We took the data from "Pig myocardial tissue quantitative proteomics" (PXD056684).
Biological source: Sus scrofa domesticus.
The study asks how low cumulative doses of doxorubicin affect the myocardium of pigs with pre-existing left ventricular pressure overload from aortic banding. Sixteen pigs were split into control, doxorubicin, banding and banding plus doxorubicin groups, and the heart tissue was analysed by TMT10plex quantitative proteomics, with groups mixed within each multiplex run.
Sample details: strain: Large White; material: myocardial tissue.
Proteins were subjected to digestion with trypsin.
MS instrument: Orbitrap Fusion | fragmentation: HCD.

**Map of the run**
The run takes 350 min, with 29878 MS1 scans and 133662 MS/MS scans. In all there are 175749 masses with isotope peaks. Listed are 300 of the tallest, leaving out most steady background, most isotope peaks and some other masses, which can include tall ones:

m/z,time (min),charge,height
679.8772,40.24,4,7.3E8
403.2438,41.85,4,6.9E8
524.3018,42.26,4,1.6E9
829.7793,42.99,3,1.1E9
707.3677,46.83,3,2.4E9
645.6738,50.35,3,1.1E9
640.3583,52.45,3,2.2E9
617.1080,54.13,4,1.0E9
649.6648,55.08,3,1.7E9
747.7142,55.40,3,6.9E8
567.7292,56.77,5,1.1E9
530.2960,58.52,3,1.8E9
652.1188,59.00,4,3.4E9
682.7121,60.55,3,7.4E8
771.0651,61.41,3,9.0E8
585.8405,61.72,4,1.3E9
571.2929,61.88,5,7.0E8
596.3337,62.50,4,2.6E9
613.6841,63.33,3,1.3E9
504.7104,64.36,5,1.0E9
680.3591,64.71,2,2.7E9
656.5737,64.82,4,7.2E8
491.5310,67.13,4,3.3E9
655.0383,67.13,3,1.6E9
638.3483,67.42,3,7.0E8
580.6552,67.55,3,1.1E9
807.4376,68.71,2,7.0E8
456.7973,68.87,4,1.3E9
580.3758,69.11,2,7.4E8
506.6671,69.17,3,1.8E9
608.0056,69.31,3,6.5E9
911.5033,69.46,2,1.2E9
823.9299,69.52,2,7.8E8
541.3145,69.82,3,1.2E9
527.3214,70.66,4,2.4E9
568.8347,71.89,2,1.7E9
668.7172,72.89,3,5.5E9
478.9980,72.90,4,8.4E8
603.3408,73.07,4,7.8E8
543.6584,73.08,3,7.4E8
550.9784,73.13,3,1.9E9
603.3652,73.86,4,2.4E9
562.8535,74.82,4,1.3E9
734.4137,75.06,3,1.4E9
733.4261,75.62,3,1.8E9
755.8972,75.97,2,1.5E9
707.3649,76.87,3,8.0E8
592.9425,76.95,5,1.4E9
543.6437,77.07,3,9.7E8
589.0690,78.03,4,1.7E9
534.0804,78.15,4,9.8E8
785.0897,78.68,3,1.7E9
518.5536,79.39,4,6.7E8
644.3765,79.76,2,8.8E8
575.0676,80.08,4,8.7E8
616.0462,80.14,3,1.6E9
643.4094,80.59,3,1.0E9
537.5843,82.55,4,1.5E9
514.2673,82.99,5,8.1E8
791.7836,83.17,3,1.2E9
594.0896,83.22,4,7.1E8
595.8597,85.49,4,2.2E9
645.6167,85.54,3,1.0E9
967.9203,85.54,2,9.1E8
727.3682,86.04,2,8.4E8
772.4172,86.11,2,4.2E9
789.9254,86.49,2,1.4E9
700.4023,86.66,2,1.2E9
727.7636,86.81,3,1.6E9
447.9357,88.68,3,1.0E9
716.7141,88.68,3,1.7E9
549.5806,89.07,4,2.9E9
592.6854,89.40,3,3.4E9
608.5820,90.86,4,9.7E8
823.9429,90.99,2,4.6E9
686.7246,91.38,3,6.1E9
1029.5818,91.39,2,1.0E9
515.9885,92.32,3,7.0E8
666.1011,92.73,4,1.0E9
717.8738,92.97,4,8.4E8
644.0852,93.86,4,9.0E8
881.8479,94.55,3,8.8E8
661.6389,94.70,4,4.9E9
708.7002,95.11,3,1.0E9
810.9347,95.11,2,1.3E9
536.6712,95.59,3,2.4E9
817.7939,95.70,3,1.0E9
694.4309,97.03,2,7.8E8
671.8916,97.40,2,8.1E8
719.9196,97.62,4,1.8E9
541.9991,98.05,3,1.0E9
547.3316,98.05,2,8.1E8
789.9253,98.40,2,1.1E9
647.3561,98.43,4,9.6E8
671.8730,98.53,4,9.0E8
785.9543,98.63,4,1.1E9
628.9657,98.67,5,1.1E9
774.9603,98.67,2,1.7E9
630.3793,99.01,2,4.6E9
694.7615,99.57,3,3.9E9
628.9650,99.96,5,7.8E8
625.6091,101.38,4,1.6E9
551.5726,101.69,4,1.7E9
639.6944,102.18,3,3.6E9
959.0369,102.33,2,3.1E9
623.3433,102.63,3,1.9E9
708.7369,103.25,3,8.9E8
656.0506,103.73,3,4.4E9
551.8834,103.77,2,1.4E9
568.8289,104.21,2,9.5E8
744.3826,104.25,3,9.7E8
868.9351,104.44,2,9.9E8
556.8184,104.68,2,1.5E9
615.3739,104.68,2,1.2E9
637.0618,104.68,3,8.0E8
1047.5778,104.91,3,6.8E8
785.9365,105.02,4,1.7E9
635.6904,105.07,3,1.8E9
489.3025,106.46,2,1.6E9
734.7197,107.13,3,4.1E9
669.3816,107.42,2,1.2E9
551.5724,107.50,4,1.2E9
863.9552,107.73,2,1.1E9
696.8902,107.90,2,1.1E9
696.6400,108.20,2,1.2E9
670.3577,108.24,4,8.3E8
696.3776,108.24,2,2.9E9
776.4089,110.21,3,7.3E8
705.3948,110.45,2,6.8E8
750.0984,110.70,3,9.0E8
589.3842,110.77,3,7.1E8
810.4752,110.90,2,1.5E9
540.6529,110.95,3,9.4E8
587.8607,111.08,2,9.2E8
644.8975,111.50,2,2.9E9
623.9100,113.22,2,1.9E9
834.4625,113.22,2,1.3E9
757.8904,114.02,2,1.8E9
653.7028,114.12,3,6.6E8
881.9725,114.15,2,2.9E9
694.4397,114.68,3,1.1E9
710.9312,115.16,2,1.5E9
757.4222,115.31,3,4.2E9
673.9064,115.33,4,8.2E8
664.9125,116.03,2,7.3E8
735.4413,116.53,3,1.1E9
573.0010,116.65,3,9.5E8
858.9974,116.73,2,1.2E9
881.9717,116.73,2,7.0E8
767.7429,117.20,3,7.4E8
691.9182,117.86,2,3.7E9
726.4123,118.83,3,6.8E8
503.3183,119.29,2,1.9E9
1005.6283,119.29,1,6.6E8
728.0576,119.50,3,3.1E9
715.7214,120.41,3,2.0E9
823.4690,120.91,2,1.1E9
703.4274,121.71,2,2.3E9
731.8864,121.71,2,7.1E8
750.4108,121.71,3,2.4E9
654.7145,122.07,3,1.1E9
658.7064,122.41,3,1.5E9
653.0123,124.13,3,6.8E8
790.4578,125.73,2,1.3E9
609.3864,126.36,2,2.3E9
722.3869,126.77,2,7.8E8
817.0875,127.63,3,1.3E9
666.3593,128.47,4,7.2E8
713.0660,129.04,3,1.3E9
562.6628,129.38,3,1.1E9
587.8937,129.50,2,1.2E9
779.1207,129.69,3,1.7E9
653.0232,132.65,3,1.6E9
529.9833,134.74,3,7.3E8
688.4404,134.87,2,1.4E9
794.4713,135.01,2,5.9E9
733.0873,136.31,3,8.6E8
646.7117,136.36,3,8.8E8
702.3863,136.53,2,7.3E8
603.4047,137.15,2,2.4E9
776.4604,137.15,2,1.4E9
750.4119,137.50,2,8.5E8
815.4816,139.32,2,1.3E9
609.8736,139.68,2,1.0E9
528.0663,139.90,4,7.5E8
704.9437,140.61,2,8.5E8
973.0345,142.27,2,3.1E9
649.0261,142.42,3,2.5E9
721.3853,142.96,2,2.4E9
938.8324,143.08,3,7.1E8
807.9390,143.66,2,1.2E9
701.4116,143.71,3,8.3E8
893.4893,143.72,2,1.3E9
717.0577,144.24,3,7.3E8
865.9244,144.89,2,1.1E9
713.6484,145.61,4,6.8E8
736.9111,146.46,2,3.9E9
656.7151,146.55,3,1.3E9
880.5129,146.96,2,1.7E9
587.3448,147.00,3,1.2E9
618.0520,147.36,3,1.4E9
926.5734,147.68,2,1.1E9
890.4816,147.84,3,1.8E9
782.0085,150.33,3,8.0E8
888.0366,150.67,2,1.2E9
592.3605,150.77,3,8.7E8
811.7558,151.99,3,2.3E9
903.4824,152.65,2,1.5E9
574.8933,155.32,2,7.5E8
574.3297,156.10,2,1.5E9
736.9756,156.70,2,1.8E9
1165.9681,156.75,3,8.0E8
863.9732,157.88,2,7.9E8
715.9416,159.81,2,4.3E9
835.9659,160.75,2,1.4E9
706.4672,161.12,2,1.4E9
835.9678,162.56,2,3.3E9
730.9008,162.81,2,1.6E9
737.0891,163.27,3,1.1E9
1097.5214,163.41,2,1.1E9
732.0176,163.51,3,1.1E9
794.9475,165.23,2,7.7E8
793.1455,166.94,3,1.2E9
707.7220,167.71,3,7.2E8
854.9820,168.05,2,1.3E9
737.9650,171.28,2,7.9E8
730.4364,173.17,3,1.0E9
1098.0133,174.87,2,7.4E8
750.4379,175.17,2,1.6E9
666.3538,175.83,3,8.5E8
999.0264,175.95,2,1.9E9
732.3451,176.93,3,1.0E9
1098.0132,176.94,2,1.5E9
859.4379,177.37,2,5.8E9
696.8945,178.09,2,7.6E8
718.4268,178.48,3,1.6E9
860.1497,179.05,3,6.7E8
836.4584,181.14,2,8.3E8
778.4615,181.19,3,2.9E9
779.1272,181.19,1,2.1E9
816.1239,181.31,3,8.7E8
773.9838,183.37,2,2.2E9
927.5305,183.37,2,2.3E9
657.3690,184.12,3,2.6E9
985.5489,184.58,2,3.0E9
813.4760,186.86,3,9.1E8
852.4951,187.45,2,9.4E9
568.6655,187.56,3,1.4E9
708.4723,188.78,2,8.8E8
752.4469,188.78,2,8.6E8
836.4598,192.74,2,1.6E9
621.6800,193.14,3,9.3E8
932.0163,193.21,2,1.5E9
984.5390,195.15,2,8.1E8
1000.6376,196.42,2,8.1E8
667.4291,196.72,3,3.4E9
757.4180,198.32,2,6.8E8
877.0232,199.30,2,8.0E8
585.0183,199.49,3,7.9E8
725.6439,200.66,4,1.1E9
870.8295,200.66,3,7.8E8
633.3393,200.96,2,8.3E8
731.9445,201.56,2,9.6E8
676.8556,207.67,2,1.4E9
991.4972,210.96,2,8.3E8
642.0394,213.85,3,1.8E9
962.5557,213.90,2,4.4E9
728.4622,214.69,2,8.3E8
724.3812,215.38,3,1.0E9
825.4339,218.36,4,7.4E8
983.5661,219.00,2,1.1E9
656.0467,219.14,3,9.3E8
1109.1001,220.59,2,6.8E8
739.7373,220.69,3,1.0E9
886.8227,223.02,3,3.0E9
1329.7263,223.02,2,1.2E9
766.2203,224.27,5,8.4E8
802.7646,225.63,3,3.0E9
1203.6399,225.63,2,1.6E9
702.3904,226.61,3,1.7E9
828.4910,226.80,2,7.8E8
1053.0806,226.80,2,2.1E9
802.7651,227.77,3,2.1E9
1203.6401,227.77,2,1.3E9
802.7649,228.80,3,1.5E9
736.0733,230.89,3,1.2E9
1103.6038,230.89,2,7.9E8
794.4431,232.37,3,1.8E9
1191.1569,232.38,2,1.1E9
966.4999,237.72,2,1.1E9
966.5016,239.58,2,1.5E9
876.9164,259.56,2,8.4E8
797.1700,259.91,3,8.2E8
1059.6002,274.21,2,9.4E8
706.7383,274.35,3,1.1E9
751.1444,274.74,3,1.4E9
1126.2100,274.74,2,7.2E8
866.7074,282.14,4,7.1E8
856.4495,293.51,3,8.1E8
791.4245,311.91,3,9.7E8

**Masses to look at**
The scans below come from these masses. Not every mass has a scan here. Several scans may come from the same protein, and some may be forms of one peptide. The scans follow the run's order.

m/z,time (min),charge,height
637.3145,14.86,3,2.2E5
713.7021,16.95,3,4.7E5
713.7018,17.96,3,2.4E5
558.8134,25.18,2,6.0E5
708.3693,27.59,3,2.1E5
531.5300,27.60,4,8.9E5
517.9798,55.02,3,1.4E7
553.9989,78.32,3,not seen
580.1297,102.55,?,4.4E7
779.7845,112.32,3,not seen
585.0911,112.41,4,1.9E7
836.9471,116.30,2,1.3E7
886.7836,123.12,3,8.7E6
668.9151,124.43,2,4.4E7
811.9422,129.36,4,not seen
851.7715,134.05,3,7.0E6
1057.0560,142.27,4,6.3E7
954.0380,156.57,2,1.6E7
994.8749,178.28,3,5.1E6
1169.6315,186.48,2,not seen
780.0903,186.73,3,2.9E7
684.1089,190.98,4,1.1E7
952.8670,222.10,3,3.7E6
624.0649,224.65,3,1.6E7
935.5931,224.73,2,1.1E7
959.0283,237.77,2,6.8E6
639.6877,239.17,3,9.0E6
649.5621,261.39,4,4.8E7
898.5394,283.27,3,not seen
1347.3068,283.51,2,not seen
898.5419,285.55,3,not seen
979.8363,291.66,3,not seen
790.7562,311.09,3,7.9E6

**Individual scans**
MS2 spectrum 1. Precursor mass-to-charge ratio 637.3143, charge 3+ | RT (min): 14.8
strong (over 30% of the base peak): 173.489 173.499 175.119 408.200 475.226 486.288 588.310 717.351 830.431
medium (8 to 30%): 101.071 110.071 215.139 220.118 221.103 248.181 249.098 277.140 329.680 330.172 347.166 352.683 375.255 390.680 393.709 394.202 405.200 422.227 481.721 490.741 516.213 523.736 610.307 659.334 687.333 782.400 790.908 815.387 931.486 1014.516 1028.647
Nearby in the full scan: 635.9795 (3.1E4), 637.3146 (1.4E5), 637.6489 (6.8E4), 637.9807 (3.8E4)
Sequences that fit: {"QHRPGQQM[Oxidation]TLEIQGDR": "95%"}
Protein: a variant or close relative of Complement C3 (C3, P01025)
Peak identities: a1 = 101.07, imm(H) = 110.07, y1 = 175.12, internal TL = 215.14, b2-NH3 = 249.10, y3 = 347.17, b6^2 = 352.68, b3-NH3 = 405.20, b7-NH3^2 = 408.20, b3 = 422.23, y4 = 475.23, b8-NH3^2 = 481.72, y5 = 588.31, b6-NH3 = 687.33, y6 = 717.35, b7-NH3 = 815.39, y7 = 830.43, y8 = 931.49, y9-CH4SO = 1014.52

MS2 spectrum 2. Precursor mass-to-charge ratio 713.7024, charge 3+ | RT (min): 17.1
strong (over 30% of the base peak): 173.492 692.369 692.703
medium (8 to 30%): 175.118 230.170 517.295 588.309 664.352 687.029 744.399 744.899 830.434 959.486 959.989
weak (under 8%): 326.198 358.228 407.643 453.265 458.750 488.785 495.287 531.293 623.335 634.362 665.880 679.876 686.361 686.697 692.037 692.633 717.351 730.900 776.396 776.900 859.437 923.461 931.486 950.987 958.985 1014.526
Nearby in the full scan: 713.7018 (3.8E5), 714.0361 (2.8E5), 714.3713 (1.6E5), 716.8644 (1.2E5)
Against scan 1, this peptide measures about 229.16 Da heavier. The peaks in common include that scan's y1, y5, y6, y7 and y8.
Sequences that fit: {"[TMT6plex]-QHRPGQQM[Oxidation]TLEIQGDR": "99%"}
Protein: a variant or close relative of Complement C3 (C3, P01025)
Peak identities: y1 = 175.12, intact tag = 230.17, b3^2 = 326.20, b1 = 358.23, b6-NH3^2 = 458.75, b2 = 495.29, b7^2 = 531.29, y5 = 588.31, b3-NH3 = 634.36, precursor-CH4SO^3 = 692.37, precursor-CH4SO^3 M+1 = 692.70, y6 = 717.35, b11^2 = 776.40, b11^2 M+1 = 776.90, y7 = 830.43, y8 = 931.49, y9-CH4SO = 1014.53

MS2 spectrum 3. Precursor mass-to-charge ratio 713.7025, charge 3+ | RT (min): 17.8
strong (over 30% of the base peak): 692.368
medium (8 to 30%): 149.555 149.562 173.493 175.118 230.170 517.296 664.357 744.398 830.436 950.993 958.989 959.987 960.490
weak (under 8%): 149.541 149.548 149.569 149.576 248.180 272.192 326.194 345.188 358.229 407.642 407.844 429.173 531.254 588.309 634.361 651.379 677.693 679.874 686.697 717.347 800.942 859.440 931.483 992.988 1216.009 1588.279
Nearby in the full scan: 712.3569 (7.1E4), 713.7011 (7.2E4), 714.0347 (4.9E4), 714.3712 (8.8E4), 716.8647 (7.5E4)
Same precursor as scan 2. Shared peaks include that scan's b1, b3^2, y1, y5, y6, y7 and y8.
Sequences that fit: {"[TMT6plex]-QHRPGQQM[Oxidation]TLEIQGDR": "90%"}
Protein: a variant or close relative of Complement C3 (C3, P01025)
Peak identities: y1 = 175.12, intact tag = 230.17, b3^2 = 326.19, b1 = 358.23, y9-NH3^2 = 531.25, y5 = 588.31, b3-NH3 = 634.36, precursor-CH4SO^3 = 692.37, y6 = 717.35, y7 = 830.44, y8 = 931.48

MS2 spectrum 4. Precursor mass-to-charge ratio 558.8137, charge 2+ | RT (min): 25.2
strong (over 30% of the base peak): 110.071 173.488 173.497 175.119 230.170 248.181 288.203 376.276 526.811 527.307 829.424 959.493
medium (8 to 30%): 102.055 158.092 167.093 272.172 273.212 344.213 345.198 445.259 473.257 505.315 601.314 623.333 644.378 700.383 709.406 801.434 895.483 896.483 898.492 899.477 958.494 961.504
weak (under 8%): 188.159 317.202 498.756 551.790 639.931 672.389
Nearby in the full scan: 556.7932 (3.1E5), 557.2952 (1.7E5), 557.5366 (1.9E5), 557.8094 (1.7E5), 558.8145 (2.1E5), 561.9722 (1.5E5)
Sequences that fit: {"[TMT6plex]-NEQVEIR": "85%", "another sequence or form": "15%"}
Protein: Complement C3 (C3, P01025)
Peak identities: imm(E) = 102.06, y1-NH3 = 158.09, y1 = 175.12, intact tag = 230.17, y2 = 288.20, b1 = 344.21, a2 = 445.26, b2 = 473.26, b3 = 601.31, y5 = 644.38, a4 = 672.39, b4 = 700.38, a5 = 801.43, b5 = 829.42

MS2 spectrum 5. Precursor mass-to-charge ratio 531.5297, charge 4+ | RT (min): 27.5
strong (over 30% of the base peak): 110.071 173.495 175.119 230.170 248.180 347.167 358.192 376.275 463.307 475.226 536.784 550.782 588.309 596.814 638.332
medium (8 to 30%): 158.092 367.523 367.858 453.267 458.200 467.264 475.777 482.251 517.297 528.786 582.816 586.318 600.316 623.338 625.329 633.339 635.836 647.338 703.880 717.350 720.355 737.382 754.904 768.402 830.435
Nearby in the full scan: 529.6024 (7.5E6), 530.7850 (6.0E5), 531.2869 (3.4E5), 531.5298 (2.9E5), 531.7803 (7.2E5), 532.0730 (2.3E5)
Relative to scan 2, this peptide measures about 16.00 Da lighter. Shared peaks include scan 2's y1, y5, y6 and y7. Shifted by that mass, divided by the ion's charge: scan 2's b11^2 to 768.40.
Sequences that fit: {"[TMT6plex]-QHRPGQQMTLEIQGDR": "99%"}
Protein: a variant or close relative of Complement C3 (C3, P01025)
Peak identities: imm(H) = 110.07, y1-NH3 = 158.09, y1 = 175.12, intact tag = 230.17, y3 = 347.17, y4-NH3 = 458.20, b6^2 = 467.26, y4 = 475.23, y5 = 588.31, b8^2 = 596.81, b9-H2O^2 = 638.33, b9^2 = 647.34, b10^2 = 703.88, y6 = 717.35, b11^2 = 768.40, y7 = 830.44

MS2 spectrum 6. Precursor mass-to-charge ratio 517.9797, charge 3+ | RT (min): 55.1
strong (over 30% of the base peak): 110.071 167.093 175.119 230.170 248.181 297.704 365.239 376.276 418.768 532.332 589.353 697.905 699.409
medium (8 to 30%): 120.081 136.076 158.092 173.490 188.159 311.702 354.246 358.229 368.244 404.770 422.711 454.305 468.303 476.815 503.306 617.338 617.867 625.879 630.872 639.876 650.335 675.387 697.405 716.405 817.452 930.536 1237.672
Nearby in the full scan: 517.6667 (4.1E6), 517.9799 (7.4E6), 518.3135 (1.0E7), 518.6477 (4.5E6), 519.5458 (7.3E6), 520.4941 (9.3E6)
Sequences that fit: {"[TMT6plex]-K[TMT6plex]YLQGETVR": "55%", "another sequence or form": "45%"}
Protein: Complement factor H (CFH, A0A8D0X6H7), if the peptide is right
Peak identities: imm(Y) = 136.08, y1-NH3 = 158.09, y1 = 175.12, intact tag = 230.17, b6^2 = 589.35, b7-H2O^2 = 630.87, b7^2 = 639.88

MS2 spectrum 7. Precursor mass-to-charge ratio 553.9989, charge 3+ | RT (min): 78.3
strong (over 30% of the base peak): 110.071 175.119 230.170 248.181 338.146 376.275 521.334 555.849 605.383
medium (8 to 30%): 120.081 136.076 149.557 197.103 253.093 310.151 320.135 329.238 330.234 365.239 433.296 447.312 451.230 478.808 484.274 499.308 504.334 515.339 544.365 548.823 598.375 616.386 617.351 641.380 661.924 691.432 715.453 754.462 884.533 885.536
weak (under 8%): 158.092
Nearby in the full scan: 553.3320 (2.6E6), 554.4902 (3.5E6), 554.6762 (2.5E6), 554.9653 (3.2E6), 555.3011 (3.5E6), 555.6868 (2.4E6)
Sequences that fit: {"[TMT6plex]-VSVTVHDFPAK[TMT6plex] as its M+2 isotope": "90%"}
Protein: Complement C3 (C3, P01025)
Peak identities: imm(H) = 110.07, imm(F) = 120.08, intact tag = 230.17, b1 = 329.24, y1 = 376.28, y2 = 447.31, b7^2 = 484.27, b3 = 515.34, y3 = 544.37, b4-H2O = 598.38, b4 = 616.39, y4 = 691.43, b5 = 715.45

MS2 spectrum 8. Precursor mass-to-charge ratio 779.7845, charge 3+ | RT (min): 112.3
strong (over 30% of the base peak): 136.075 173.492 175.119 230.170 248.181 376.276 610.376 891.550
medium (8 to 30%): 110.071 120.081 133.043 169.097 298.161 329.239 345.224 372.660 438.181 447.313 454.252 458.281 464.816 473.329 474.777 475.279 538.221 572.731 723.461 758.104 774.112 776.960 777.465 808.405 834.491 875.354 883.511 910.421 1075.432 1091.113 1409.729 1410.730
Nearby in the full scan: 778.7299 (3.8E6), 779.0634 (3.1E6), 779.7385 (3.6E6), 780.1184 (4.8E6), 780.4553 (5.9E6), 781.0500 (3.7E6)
Sequences that fit: {"[TMT6plex]-VELK[TMT6plex]PGENLNVNFHLR": "90%"}
Protein: Complement C3 (C3, P01025)
Peak identities: imm(H) = 110.07, imm(F) = 120.08, y1 = 175.12, intact tag = 230.17, b1 = 329.24, b2 = 458.28, b4^2 = 464.82, precursor-NH3^3 = 774.11, b10^2 = 776.96, b10^2 M+1 = 777.47, b12^2 = 883.51, y12 = 1409.73, y12 M+1 = 1410.73

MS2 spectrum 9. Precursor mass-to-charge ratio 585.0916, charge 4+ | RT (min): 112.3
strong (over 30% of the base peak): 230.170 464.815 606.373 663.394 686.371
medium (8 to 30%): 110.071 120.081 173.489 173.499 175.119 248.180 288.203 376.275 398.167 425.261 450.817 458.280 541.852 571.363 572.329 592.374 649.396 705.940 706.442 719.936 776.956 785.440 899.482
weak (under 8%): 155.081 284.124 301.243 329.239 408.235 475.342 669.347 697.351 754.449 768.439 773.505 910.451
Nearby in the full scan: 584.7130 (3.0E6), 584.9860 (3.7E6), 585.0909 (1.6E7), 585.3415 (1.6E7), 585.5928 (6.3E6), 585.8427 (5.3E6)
The same neutral mass as scan 8, at another charge and at about the same time. Shared peaks include scan 8's b1, b2, b4^2, b10^2 and y1.
Sequences that fit: {"[TMT6plex]-VELK[TMT6plex]PGENLNVNFHLR": "99%"}
Protein: Complement C3 (C3, P01025)
Peak identities: imm(H) = 110.07, imm(F) = 120.08, internal PG = 155.08, y1 = 175.12, intact tag = 230.17, internal PGE = 284.12, y2 = 288.20, a1 = 301.24, b1 = 329.24, internal PGEN = 398.17, y3-NH3 = 408.24, y3 = 425.26, b2 = 458.28, b4^2 = 464.82, b6^2 = 541.85, b3 = 571.36, y4 = 572.33, b7^2 = 606.37, b8^2 = 663.39, y5-NH3 = 669.35, y5 = 686.37, b9^2 = 719.94, b10-NH3^2 = 768.44, b10^2 = 776.96, y6 = 785.44, y7 = 899.48

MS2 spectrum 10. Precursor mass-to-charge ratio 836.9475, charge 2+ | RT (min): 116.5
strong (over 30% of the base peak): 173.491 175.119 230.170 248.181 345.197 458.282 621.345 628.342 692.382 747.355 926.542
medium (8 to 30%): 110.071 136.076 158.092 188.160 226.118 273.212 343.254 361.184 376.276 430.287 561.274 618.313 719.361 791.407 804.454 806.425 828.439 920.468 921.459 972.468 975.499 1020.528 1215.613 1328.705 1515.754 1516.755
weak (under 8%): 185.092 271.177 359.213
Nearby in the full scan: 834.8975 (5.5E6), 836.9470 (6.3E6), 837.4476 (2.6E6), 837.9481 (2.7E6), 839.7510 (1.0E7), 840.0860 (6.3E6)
Sequences that fit: {"[TMT6plex]-DIC[Carbamidomethyl]EPQVNSLLR": "99%"}
Protein: Complement C3 (C3, P01025)
Peak identities: y1-NH3 = 158.09, y1 = 175.12, internal PQ = 226.12, intact tag = 230.17, y2-NH3 = 271.18, b1 = 345.20, a2 = 430.29, b2 = 458.28, b3 = 618.31, a4 = 719.36, b4 = 747.36, precursor-NH3^2 = 828.44, y8 = 926.54, b6 = 972.47, y10 = 1215.61, y11 = 1328.71

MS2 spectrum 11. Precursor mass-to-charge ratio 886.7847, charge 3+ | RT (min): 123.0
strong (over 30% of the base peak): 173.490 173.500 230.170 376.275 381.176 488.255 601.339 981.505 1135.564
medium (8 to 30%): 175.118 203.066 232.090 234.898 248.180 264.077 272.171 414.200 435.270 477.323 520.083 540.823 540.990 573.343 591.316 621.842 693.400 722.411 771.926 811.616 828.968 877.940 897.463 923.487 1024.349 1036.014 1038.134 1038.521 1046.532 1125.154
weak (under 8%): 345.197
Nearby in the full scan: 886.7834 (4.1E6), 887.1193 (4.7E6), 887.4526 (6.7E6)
Sequences that fit: {"[TMT6plex]-EEIPPADLSDQVPDTESETK[TMT6plex]": "90%"}
Protein: Complement C3 (C3, P01025)
Peak identities: intact tag = 230.17, y1 = 376.28, internal PPAD = 381.18, y2 = 477.32, b2 = 488.26, a3 = 573.34, b3 = 601.34, y4 = 693.40, y6 = 923.49, b7 = 981.51, y7 = 1038.52, y8 = 1135.56

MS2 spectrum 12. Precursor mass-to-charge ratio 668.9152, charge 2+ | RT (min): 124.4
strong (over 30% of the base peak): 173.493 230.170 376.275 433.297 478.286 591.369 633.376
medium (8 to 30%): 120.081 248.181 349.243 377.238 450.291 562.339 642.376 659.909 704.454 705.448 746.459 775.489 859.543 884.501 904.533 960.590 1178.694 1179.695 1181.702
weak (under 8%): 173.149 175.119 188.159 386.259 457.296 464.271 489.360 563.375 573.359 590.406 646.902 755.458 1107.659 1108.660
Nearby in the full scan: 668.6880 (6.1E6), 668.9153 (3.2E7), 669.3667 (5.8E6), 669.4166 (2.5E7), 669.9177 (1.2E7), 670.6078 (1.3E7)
Sequences that fit: {"[TMT6plex]-FTLIAEGK[TMT6plex]": "99%"}
Protein: Complement C3 (C3, P01025)
Peak identities: imm(F) = 120.08, intact tag = 230.17, a1 = 349.24, y1 = 376.28, b1 = 377.24, y2 = 433.30, a2 = 450.29, b2 = 478.29, y3 = 562.34, a3 = 563.38, b3-H2O = 573.36, b3 = 591.37, y4 = 633.38, precursor-H2O^2 = 659.91, b4 = 704.45, y5 = 746.46, b5 = 775.49, y6 = 859.54, b6 = 904.53, y7 = 960.59

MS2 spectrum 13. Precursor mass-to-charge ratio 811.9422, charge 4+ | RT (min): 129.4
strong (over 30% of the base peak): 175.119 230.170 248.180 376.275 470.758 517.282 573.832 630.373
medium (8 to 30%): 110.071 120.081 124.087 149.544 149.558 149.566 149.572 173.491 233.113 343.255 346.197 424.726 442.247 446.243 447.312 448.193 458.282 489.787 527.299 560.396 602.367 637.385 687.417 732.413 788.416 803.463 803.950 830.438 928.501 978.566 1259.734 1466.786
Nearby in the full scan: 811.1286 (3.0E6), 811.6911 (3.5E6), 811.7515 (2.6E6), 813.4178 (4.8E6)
Sequences that fit: {"[TMT6plex]-QK[TMT6plex]PDGVFEENGPVIHQEMIGGFK[TMT6plex] as its M+1 isotope": "60%", "another sequence or form": "40%"}
Protein: Complement C3 (C3, P01025), if the peptide is right
Peak identities: imm(H) = 110.07, imm(F) = 120.08, intact tag = 230.17, y1 = 376.28, y4 = 637.39, b17^3 = 788.42, b11^2 = 830.44, b13^2 = 928.50

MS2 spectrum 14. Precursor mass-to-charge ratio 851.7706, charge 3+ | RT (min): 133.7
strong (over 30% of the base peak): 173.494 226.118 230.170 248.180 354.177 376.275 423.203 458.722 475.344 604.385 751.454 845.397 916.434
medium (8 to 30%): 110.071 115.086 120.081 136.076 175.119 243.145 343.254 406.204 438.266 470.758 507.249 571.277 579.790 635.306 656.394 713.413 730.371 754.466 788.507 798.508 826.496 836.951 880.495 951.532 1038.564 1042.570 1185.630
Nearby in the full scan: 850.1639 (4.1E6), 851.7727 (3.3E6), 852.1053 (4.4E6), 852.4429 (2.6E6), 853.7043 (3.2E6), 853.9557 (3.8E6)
Sequences that fit: {"[TMT6plex]-AHYEDAPQQVFSAEFEVK[TMT6plex]": "99%"}
Protein: Complement C3 (C3, P01025)
Peak identities: imm(H) = 110.07, imm(F) = 120.08, imm(Y) = 136.08, internal PQ = 226.12, intact tag = 230.17, internal PQQ = 354.18, y1 = 376.28, b5^2 = 423.20, b2 = 438.27, b6^2 = 458.72, y2 = 475.34, b7^2 = 507.25, b8^2 = 571.28, y3 = 604.39, b9^2 = 635.31, b4 = 730.37, y4 = 751.45, b5 = 845.40, y5 = 880.50, b6 = 916.43, y6 = 951.53, y7 = 1038.56, y8 = 1185.63

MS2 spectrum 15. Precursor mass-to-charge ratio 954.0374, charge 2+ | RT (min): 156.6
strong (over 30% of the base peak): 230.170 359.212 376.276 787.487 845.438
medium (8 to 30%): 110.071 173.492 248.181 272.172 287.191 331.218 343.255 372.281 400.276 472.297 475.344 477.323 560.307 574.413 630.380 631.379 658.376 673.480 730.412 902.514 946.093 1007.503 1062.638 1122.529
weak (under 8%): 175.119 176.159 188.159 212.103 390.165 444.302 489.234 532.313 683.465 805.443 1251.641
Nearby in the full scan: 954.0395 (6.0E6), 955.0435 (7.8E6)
Sequences that fit: {"[TMT6plex]-GIC[Carbamidomethyl]VADPYEVVVK[TMT6plex]": "99%"}
Protein: Complement C3 (C3, P01025)
Peak identities: intact tag = 230.17, b1 = 287.19, a2 = 372.28, y1 = 376.28, internal PYE = 390.17, b2 = 400.28, y2 = 475.34, internal PYEV = 489.23, a3 = 532.31, b3 = 560.31, y3 = 574.41, y4 = 673.48, b5 = 730.41, b6 = 845.44, y7 = 1062.64
Apparently also in the isolation window: [TMT6plex]-ELWFSDDPNVTK[TMT6plex]/2 at m/z 955.01, with b2 = 472.30, y2 = 477.32, b3 = 658.38, y5 = 787.49, b4 = 805.44, y6 = 902.51, b6 = 1007.50, b7 = 1122.53, y9 = 1251.64

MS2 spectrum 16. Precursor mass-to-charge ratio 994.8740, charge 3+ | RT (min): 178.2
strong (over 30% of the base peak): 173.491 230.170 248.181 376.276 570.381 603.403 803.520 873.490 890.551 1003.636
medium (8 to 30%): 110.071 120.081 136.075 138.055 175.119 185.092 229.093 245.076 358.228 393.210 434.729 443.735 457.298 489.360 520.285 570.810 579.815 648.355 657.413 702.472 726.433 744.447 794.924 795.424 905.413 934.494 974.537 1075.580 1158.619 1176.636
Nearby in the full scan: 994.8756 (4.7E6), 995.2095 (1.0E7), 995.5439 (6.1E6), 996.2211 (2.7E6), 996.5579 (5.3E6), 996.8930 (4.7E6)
Sequences that fit: {"[TMT6plex]-QVLSSETTTLNNANNYLSTVNIK[TMT6plex]": "99%"}
Protein: Complement C3 (C3, P01025)
Peak identities: imm(Y) = 136.08, internal NN = 229.09, intact tag = 230.17, b1 = 358.23, y1 = 376.28, b2 = 457.30, y2 = 489.36, b3 = 570.38, y3 = 603.40, b4 = 657.41, y4 = 702.47, b5-H2O = 726.43, b5 = 744.45, y5 = 803.52, b6 = 873.49, y6 = 890.55, b7 = 974.54, y7 = 1003.64, b8 = 1075.58, b9-H2O = 1158.62, b9 = 1176.64

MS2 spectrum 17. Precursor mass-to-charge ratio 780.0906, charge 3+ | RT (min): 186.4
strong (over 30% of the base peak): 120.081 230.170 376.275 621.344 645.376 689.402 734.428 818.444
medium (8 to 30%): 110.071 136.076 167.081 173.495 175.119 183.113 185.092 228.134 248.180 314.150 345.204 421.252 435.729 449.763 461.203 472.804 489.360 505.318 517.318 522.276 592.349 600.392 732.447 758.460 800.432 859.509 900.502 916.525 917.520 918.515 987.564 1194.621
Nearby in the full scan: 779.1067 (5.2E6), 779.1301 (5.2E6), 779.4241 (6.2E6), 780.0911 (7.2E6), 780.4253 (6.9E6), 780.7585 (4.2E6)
Sequences that fit: {"[TMT6plex]-EYVLPSFEVQVEPSEK[TMT6plex]": "99%"}
Protein: Complement C3 (C3, P01025)
Peak identities: imm(F) = 120.08, imm(Y) = 136.08, internal PS-H2O = 167.08, internal PS = 185.09, internal VQ = 228.13, intact tag = 230.17, y4^2 = 345.20, y1 = 376.28, internal PSFE = 461.20, y2 = 505.32, b2 = 522.28, y3 = 592.35, b3 = 621.34, y4 = 689.40, b4 = 734.43, y5-H2O = 800.43, y5 = 818.44, b6-H2O = 900.50, y6 = 917.52, b6 = 918.52, b8 = 1194.62

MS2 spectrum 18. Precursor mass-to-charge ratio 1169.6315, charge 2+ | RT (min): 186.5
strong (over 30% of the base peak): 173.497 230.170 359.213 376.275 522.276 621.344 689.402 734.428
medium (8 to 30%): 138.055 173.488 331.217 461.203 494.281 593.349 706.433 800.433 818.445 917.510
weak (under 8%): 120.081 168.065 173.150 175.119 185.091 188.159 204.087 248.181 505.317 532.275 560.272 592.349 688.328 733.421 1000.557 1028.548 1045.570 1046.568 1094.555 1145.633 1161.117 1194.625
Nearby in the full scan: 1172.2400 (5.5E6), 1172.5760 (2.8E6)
Same neutral mass as scan 17, at another charge and at about the same time. Shared peaks include scan 17's b4, b8, y1, y2, y3, y4, y5 and y6.
Sequences that fit: {"[TMT6plex]-EYVLPSFEVQVEPSEK[TMT6plex]": "99%"}
Protein: Complement C3 (C3, P01025)
Peak identities: imm(F) = 120.08, internal PS = 185.09, intact tag = 230.17, a1 = 331.22, b1 = 359.21, y1 = 376.28, internal PSFE = 461.20, a2 = 494.28, y2 = 505.32, b2 = 522.28, internal PSFEV = 560.27, y3 = 592.35, a3 = 593.35, b3 = 621.34, internal PSFEVQ = 688.33, y4 = 689.40, a4 = 706.43, b4 = 734.43, y5-H2O = 800.43, y5 = 818.45, y6 = 917.51, y7-NH3 = 1028.55, y7 = 1045.57, y7 M+1 = 1046.57, precursor-NH3^2 = 1161.12, b8 = 1194.63

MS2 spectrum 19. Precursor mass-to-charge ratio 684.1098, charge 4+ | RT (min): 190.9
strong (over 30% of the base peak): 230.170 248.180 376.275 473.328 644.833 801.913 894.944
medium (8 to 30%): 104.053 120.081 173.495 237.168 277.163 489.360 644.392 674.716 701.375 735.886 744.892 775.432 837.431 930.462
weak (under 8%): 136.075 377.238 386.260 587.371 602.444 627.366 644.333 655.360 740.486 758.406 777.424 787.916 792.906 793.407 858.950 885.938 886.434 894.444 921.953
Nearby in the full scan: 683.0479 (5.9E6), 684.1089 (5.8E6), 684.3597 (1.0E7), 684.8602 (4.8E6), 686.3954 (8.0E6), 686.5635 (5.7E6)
Sequences that fit: unknown

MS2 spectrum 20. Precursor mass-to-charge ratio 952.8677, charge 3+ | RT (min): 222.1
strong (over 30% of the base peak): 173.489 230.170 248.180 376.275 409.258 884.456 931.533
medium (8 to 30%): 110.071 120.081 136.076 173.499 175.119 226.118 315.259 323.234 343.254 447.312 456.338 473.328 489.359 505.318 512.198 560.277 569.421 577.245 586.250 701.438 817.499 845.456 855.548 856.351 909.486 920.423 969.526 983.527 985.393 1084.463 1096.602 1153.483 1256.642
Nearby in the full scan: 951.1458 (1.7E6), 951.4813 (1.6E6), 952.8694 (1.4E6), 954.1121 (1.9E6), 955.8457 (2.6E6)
Sequences that fit: {"[TMT6plex]-ILLQGTPVAQM[Oxidation]VEDAIDGDRLK[TMT6plex]": "85%", "another sequence or form": "15%"}
Protein: Complement C3 (C3, P01025)
Peak identities: intact tag = 230.17, a1 = 315.26, y3^2 = 323.23, b1 = 343.25, y1 = 376.28, y5^2 = 409.26, b2 = 456.34, y2 = 489.36, b3 = 569.42, b6 = 855.55, precursor-CH4SO^3 = 931.53
Apparently also in the isolation window: [TMT6plex]-YC[Carbamidomethyl]MGDEVSMADLC[Carbamidomethyl]LVPQVANAER/3 at m/z 953.11, with y1 = 175.12, y5 = 560.28, b5 = 856.35, y8 = 884.46, y9 = 983.53, b6 = 985.39, b7 = 1084.46, y10 = 1096.60, y11 = 1256.64

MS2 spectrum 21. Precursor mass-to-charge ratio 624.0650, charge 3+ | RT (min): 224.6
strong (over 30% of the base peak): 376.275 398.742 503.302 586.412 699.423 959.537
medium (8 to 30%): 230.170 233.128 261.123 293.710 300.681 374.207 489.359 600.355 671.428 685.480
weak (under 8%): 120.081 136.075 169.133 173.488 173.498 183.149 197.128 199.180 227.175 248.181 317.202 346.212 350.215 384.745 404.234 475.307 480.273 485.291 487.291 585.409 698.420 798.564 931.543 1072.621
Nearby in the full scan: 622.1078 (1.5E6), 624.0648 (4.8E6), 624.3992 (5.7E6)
Sequences that fit: {"[TMT6plex]-SSVPVPYIIVPLK[TMT6plex]": "99%"}
Protein: Complement C3 (C3, P01025)
Peak identities: imm(Y) = 136.08, internal VP-CO = 169.13, internal VP = 197.13, internal II-CO = 199.18, internal II = 227.18, intact tag = 230.17, internal PY-CO = 233.13, internal PY = 261.12, y3^2 = 293.71, b1 = 317.20, internal PYI = 374.21, y1 = 376.28, b2 = 404.23, a3 = 475.31, b3-H2O = 485.29, internal PYII = 487.29, y2 = 489.36, b3 = 503.30, y3 = 586.41, b4 = 600.36, a5 = 671.43, y4 = 685.48, b5 = 699.42, y5 = 798.56, a7 = 931.54, b7 = 959.54, b8 = 1072.62

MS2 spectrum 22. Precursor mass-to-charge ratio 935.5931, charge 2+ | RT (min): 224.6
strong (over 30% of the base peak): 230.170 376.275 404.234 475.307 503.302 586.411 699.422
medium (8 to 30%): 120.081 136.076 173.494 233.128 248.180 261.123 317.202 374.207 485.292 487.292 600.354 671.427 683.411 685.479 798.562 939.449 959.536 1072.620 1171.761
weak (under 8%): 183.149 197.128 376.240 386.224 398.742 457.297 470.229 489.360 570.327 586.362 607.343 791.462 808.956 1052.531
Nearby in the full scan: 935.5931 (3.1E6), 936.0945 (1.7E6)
The same neutral mass as scan 21, at another charge and at about the same time. The peaks in common include scan 21's b5, b7, b8, y1, y2, y3, y4 and y5.
Sequences that fit: {"[TMT6plex]-SSVPVPYIIVPLK[TMT6plex]": "99%"}
Protein: Complement C3 (C3, P01025)
Peak identities: imm(Y) = 136.08, internal VP = 197.13, intact tag = 230.17, internal PY-CO = 233.13, internal PY = 261.12, b1 = 317.20, internal PYI = 374.21, a2 = 376.24, y1 = 376.28, b2-H2O = 386.22, b2 = 404.23, a3 = 475.31, b3-H2O = 485.29, internal PYII = 487.29, y2 = 489.36, b3 = 503.30, internal PVPYI = 570.33, internal PYIIV = 586.36, y3 = 586.41, b4 = 600.35, a5 = 671.43, internal PVPYII = 683.41, y4 = 685.48, b5 = 699.42, y5 = 798.56, b7 = 959.54, b8 = 1072.62, y8 = 1171.76
Apparently also in the isolation window: [TMT6plex]-NFYGGNGIVGAQVPLGAGIALAC[Carbamidomethyl]K[TMT6plex]/3 at m/z 935.85, with y3 = 607.34, y5 = 791.46, b7 = 939.45, b8 = 1052.53

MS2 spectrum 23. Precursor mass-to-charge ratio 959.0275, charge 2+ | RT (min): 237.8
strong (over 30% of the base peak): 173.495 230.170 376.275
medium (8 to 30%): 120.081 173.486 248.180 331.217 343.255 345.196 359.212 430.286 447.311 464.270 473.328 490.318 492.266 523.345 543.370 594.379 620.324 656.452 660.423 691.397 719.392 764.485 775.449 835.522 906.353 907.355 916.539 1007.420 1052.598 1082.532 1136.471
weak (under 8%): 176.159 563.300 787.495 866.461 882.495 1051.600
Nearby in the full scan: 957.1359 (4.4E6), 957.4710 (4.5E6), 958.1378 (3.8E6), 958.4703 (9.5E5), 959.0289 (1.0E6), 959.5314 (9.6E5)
Sequences that fit: {"[TMT6plex]-DFAGVFTDAGLAFK[TMT6plex]": "99%"}
Protein: Complement C3 (C3, P01025)
Peak identities: imm(F) = 120.08, intact tag = 230.17, b1 = 345.20, y1 = 376.28, a2 = 464.27, b2 = 492.27, y2 = 523.35, b3 = 563.30, y3 = 594.38, b4 = 620.32, a5 = 691.40, b5 = 719.39, y5 = 764.49, y6 = 835.52, b6 = 866.46, y8 = 1051.60, y8 M+1 = 1052.60, b8 = 1082.53

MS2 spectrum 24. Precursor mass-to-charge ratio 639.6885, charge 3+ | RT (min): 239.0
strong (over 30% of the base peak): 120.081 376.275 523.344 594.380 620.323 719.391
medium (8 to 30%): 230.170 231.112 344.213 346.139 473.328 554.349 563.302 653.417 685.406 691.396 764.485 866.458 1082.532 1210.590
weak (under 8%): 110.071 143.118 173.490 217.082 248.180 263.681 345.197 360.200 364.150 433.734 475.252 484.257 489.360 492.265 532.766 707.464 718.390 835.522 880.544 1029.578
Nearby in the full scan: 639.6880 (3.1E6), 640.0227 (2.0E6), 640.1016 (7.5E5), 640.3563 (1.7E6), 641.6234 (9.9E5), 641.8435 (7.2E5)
The same neutral mass as scan 23, in a different charge state. The peaks in common include that scan's b5, b6, b8, y1, y2, y3, y5 and y6.
Sequences that fit: {"[TMT6plex]-DFAGVFTDAGLAFK[TMT6plex]": "99%"}
Protein: Complement C3 (C3, P01025)
Peak identities: imm(F) = 120.08, internal TD = 217.08, intact tag = 230.17, b1 = 345.20, internal FTD-H2O = 346.14, internal FTD = 364.15, y1 = 376.28, b2 = 492.27, y2 = 523.34, b3 = 563.30, y3 = 594.38, b4 = 620.32, a5 = 691.40, y4 = 707.46, b5 = 719.39, y5 = 764.49, y6 = 835.52, b6 = 866.46, b8 = 1082.53, b10 = 1210.59

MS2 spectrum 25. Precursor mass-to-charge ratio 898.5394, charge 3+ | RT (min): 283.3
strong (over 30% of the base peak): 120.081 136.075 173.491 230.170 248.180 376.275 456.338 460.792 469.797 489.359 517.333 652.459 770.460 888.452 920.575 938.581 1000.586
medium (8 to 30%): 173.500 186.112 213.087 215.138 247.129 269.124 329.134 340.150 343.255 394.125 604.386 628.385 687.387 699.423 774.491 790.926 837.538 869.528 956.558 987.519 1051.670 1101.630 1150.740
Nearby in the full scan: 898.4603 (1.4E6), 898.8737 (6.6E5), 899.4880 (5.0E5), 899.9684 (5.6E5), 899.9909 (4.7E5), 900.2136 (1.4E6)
Sequences that fit: {"[TMT6plex]-LLPVGQTIVVTIETPEGIDIK[TMT6plex]": "99%"}
Protein: Complement C3 (C3, P01025)
Peak identities: internal TI = 215.14, intact tag = 230.17, b1 = 343.26, y1 = 376.28, b2 = 456.34, y2 = 489.36, y3 = 604.39, b4 = 652.46, y5 = 774.49, b6 = 837.54, b7-H2O = 920.58, b7 = 938.58, y7 = 1000.59, b8 = 1051.67, y8 = 1101.63, b9 = 1150.74

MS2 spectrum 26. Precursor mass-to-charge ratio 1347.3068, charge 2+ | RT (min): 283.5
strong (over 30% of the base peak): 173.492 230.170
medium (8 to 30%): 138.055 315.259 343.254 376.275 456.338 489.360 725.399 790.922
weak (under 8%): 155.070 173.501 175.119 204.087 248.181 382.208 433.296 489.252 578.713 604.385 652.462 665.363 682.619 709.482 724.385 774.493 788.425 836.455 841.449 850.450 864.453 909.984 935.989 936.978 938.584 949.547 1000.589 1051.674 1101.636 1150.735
Same neutral mass as scan 25, at another charge and at about the same time. Recurring here: that scan's b8, b9, y1, y2, y3, y5, y7 and y8.
Sequences that fit: {"[TMT6plex]-LLPVGQTIVVTIETPEGIDIK[TMT6plex]": "99%"}
Protein: Complement C3 (C3, P01025)
Peak identities: intact tag = 230.17, a1 = 315.26, b1 = 343.25, y1 = 376.28, internal PVGQ = 382.21, b2 = 456.34, y2 = 489.36, y3 = 604.39, b4 = 652.46, b5 = 709.48, y5 = 774.49, b7 = 938.58, y7 = 1000.59, b8 = 1051.67, y8 = 1101.64, b9 = 1150.74

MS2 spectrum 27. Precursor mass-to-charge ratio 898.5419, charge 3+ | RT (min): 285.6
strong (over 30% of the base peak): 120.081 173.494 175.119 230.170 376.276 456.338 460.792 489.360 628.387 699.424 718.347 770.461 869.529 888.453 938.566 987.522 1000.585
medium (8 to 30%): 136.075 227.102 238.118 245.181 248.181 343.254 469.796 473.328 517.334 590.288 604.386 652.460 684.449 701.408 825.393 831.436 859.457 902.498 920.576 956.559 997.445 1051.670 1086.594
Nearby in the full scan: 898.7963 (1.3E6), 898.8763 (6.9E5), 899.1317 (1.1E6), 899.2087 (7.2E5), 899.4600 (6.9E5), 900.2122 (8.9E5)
Same neutral mass as scan 26, in a different charge state, but 2 min later. Recurring here: scan 26's b1, b2, b4, b8, y1, y2, y3 and y7.
Sequences that fit: {"[TMT6plex]-LLPVGQTIVVTIETPEGIDIK[TMT6plex]": "90%"}
Protein: Complement C3 (C3, P01025)
Peak identities: intact tag = 230.17, y2^2 = 245.18, b1 = 343.25, y1 = 376.28, b2 = 456.34, y2 = 489.36, y3 = 604.39, b4 = 652.46, b7-H2O = 920.58, y7 = 1000.59, b8 = 1051.67
Apparently also in the isolation window: [TMT6plex]-LLGDAAVSFTENC[Carbamidomethyl]VVGIQANTER/3 at m/z 898.46, with y1 = 175.12, y5 = 590.29, b4 = 628.39, b5 = 699.42, y6 = 718.35, b6 = 770.46, y7 = 831.44, b7 = 869.53, y8 = 888.45, b8 = 956.56, y9 = 987.52, y10 = 1086.59

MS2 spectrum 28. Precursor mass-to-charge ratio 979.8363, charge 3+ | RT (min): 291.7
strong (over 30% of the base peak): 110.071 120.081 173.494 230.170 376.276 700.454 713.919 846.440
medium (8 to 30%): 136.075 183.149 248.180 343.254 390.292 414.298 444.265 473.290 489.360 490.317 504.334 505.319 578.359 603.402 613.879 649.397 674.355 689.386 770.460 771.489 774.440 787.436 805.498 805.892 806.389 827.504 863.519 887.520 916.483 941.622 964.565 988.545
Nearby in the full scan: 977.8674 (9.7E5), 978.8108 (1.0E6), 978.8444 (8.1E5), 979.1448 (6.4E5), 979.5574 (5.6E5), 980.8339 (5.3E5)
Sequences that fit: {"[TMT6plex]-SDIEIEN[Deamidated]GFFSENIFTYPLNK[TMT6plex] as its M+1 isotope": "65%", "[TMT6plex]-SDIEIENGFFSEN[Deamidated]IFTYPLNK[TMT6plex] as its M+1 isotope": "25%"}
Protein: Complement factor H (CFH, A0A8D0X6H7)
Peak identities (best match): imm(F) = 120.08, imm(Y) = 136.08, intact tag = 230.17, y1 = 376.28, y2-NH3 = 473.29, y2 = 490.32, y3 = 603.40, b4 = 674.36, y4 = 700.45, b5 = 787.44, y5 = 863.52, b6 = 916.48, y6 = 964.57

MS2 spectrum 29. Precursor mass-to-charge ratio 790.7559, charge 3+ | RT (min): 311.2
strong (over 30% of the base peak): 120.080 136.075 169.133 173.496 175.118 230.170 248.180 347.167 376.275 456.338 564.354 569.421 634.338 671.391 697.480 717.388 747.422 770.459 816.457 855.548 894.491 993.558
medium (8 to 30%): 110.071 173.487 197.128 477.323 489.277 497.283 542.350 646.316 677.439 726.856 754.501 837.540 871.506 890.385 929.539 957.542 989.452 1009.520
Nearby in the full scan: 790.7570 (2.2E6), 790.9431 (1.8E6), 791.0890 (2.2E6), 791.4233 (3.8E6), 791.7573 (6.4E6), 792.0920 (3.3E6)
Against scan 20, this peptide measures about 486.34 Da lighter. Recurring here: scan 20's b2, b3 and b6.
Sequences that fit: {"[TMT6plex]-ILLQGTPVAQMVEDAIDGDR": "99%"}
Protein: Complement C3 (C3, P01025)
Peak identities: y1 = 175.12, intact tag = 230.17, y3 = 347.17, b2 = 456.34, b3 = 569.42, y6 = 646.32, b4 = 697.48, b5 = 754.50, b6-H2O = 837.54, b6 = 855.55, y8 = 890.39, y9 = 989.45
Apparently also in the isolation window: [TMT6plex]-AAFDIFVLGAEDGC[Carbamidomethyl]ISTK[TMT6plex]/3 at m/z 791.42, with y1 = 376.28, y2 = 477.32, y3 = 564.35, b4 = 634.34, y4 = 677.44, b5 = 747.42, b6 = 894.49, b7 = 993.56, y7 = 1009.52

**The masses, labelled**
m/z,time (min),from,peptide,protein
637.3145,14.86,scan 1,QHRPGQQM[Oxidation]TLEIQGDR,a variant or close relative of C3
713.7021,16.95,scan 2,[TMT6plex]-QHRPGQQM[Oxidation]TLEIQGDR,a variant or close relative of C3
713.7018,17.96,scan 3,[TMT6plex]-QHRPGQQM[Oxidation]TLEIQGDR,a variant or close relative of C3
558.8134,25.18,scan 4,[TMT6plex]-NEQVEIR,C3
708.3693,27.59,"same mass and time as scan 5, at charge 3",[TMT6plex]-QHRPGQQMTLEIQGDR,a variant or close relative of C3
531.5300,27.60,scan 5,[TMT6plex]-QHRPGQQMTLEIQGDR,a variant or close relative of C3
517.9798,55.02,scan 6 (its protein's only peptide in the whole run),[TMT6plex]-K[TMT6plex]YLQGETVR (uncertain),"CFH, if the peptide is right (rests on one peptide)"
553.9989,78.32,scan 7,[TMT6plex]-VSVTVHDFPAK[TMT6plex] as its M+2 isotope,C3
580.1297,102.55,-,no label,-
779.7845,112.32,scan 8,[TMT6plex]-VELK[TMT6plex]PGENLNVNFHLR,C3
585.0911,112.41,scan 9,[TMT6plex]-VELK[TMT6plex]PGENLNVNFHLR,C3
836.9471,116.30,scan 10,[TMT6plex]-DIC[Carbamidomethyl]EPQVNSLLR,C3
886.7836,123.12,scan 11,[TMT6plex]-EEIPPADLSDQVPDTESETK[TMT6plex],C3
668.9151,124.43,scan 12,[TMT6plex]-FTLIAEGK[TMT6plex],C3
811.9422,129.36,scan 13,[TMT6plex]-QK[TMT6plex]PDGVFEENGPVIHQEMIGGFK[TMT6plex] as its M+1 isotope (uncertain),"C3, if the peptide is right"
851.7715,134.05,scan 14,[TMT6plex]-AHYEDAPQQVFSAEFEVK[TMT6plex],C3
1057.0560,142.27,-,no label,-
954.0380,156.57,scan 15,[TMT6plex]-GIC[Carbamidomethyl]VADPYEVVVK[TMT6plex],C3
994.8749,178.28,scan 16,[TMT6plex]-QVLSSETTTLNNANNYLSTVNIK[TMT6plex],C3
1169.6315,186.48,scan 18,[TMT6plex]-EYVLPSFEVQVEPSEK[TMT6plex],C3
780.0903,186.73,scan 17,[TMT6plex]-EYVLPSFEVQVEPSEK[TMT6plex],C3
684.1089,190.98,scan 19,no label,-
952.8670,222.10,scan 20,[TMT6plex]-ILLQGTPVAQM[Oxidation]VEDAIDGDRLK[TMT6plex],C3
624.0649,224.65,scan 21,[TMT6plex]-SSVPVPYIIVPLK[TMT6plex],C3
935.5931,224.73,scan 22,[TMT6plex]-SSVPVPYIIVPLK[TMT6plex],C3
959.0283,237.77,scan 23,[TMT6plex]-DFAGVFTDAGLAFK[TMT6plex],C3
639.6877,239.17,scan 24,[TMT6plex]-DFAGVFTDAGLAFK[TMT6plex],C3
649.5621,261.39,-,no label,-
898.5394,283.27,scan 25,[TMT6plex]-LLPVGQTIVVTIETPEGIDIK[TMT6plex],C3
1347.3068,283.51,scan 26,[TMT6plex]-LLPVGQTIVVTIETPEGIDIK[TMT6plex],C3
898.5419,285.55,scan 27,[TMT6plex]-LLPVGQTIVVTIETPEGIDIK[TMT6plex],C3
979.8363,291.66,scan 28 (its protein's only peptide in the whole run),[TMT6plex]-SDIEIEN[Deamidated]GFFSENIFTYPLNK[TMT6plex] as its M+1 isotope (uncertain),CFH (rests on one peptide)
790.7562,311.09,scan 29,[TMT6plex]-ILLQGTPVAQMVEDAIDGDR,C3

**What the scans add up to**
- Scans 1, 2, 3, 4, 5, 7, 8, 9, 10, 11, 12, 14, 15, 16, 17, 18, 20, 21, 22, 23, 24, 25, 26, 27 and 29: 16 peptides of Complement C3 (C3, P01025) or of its close relatives. Scan 13 may belong here too.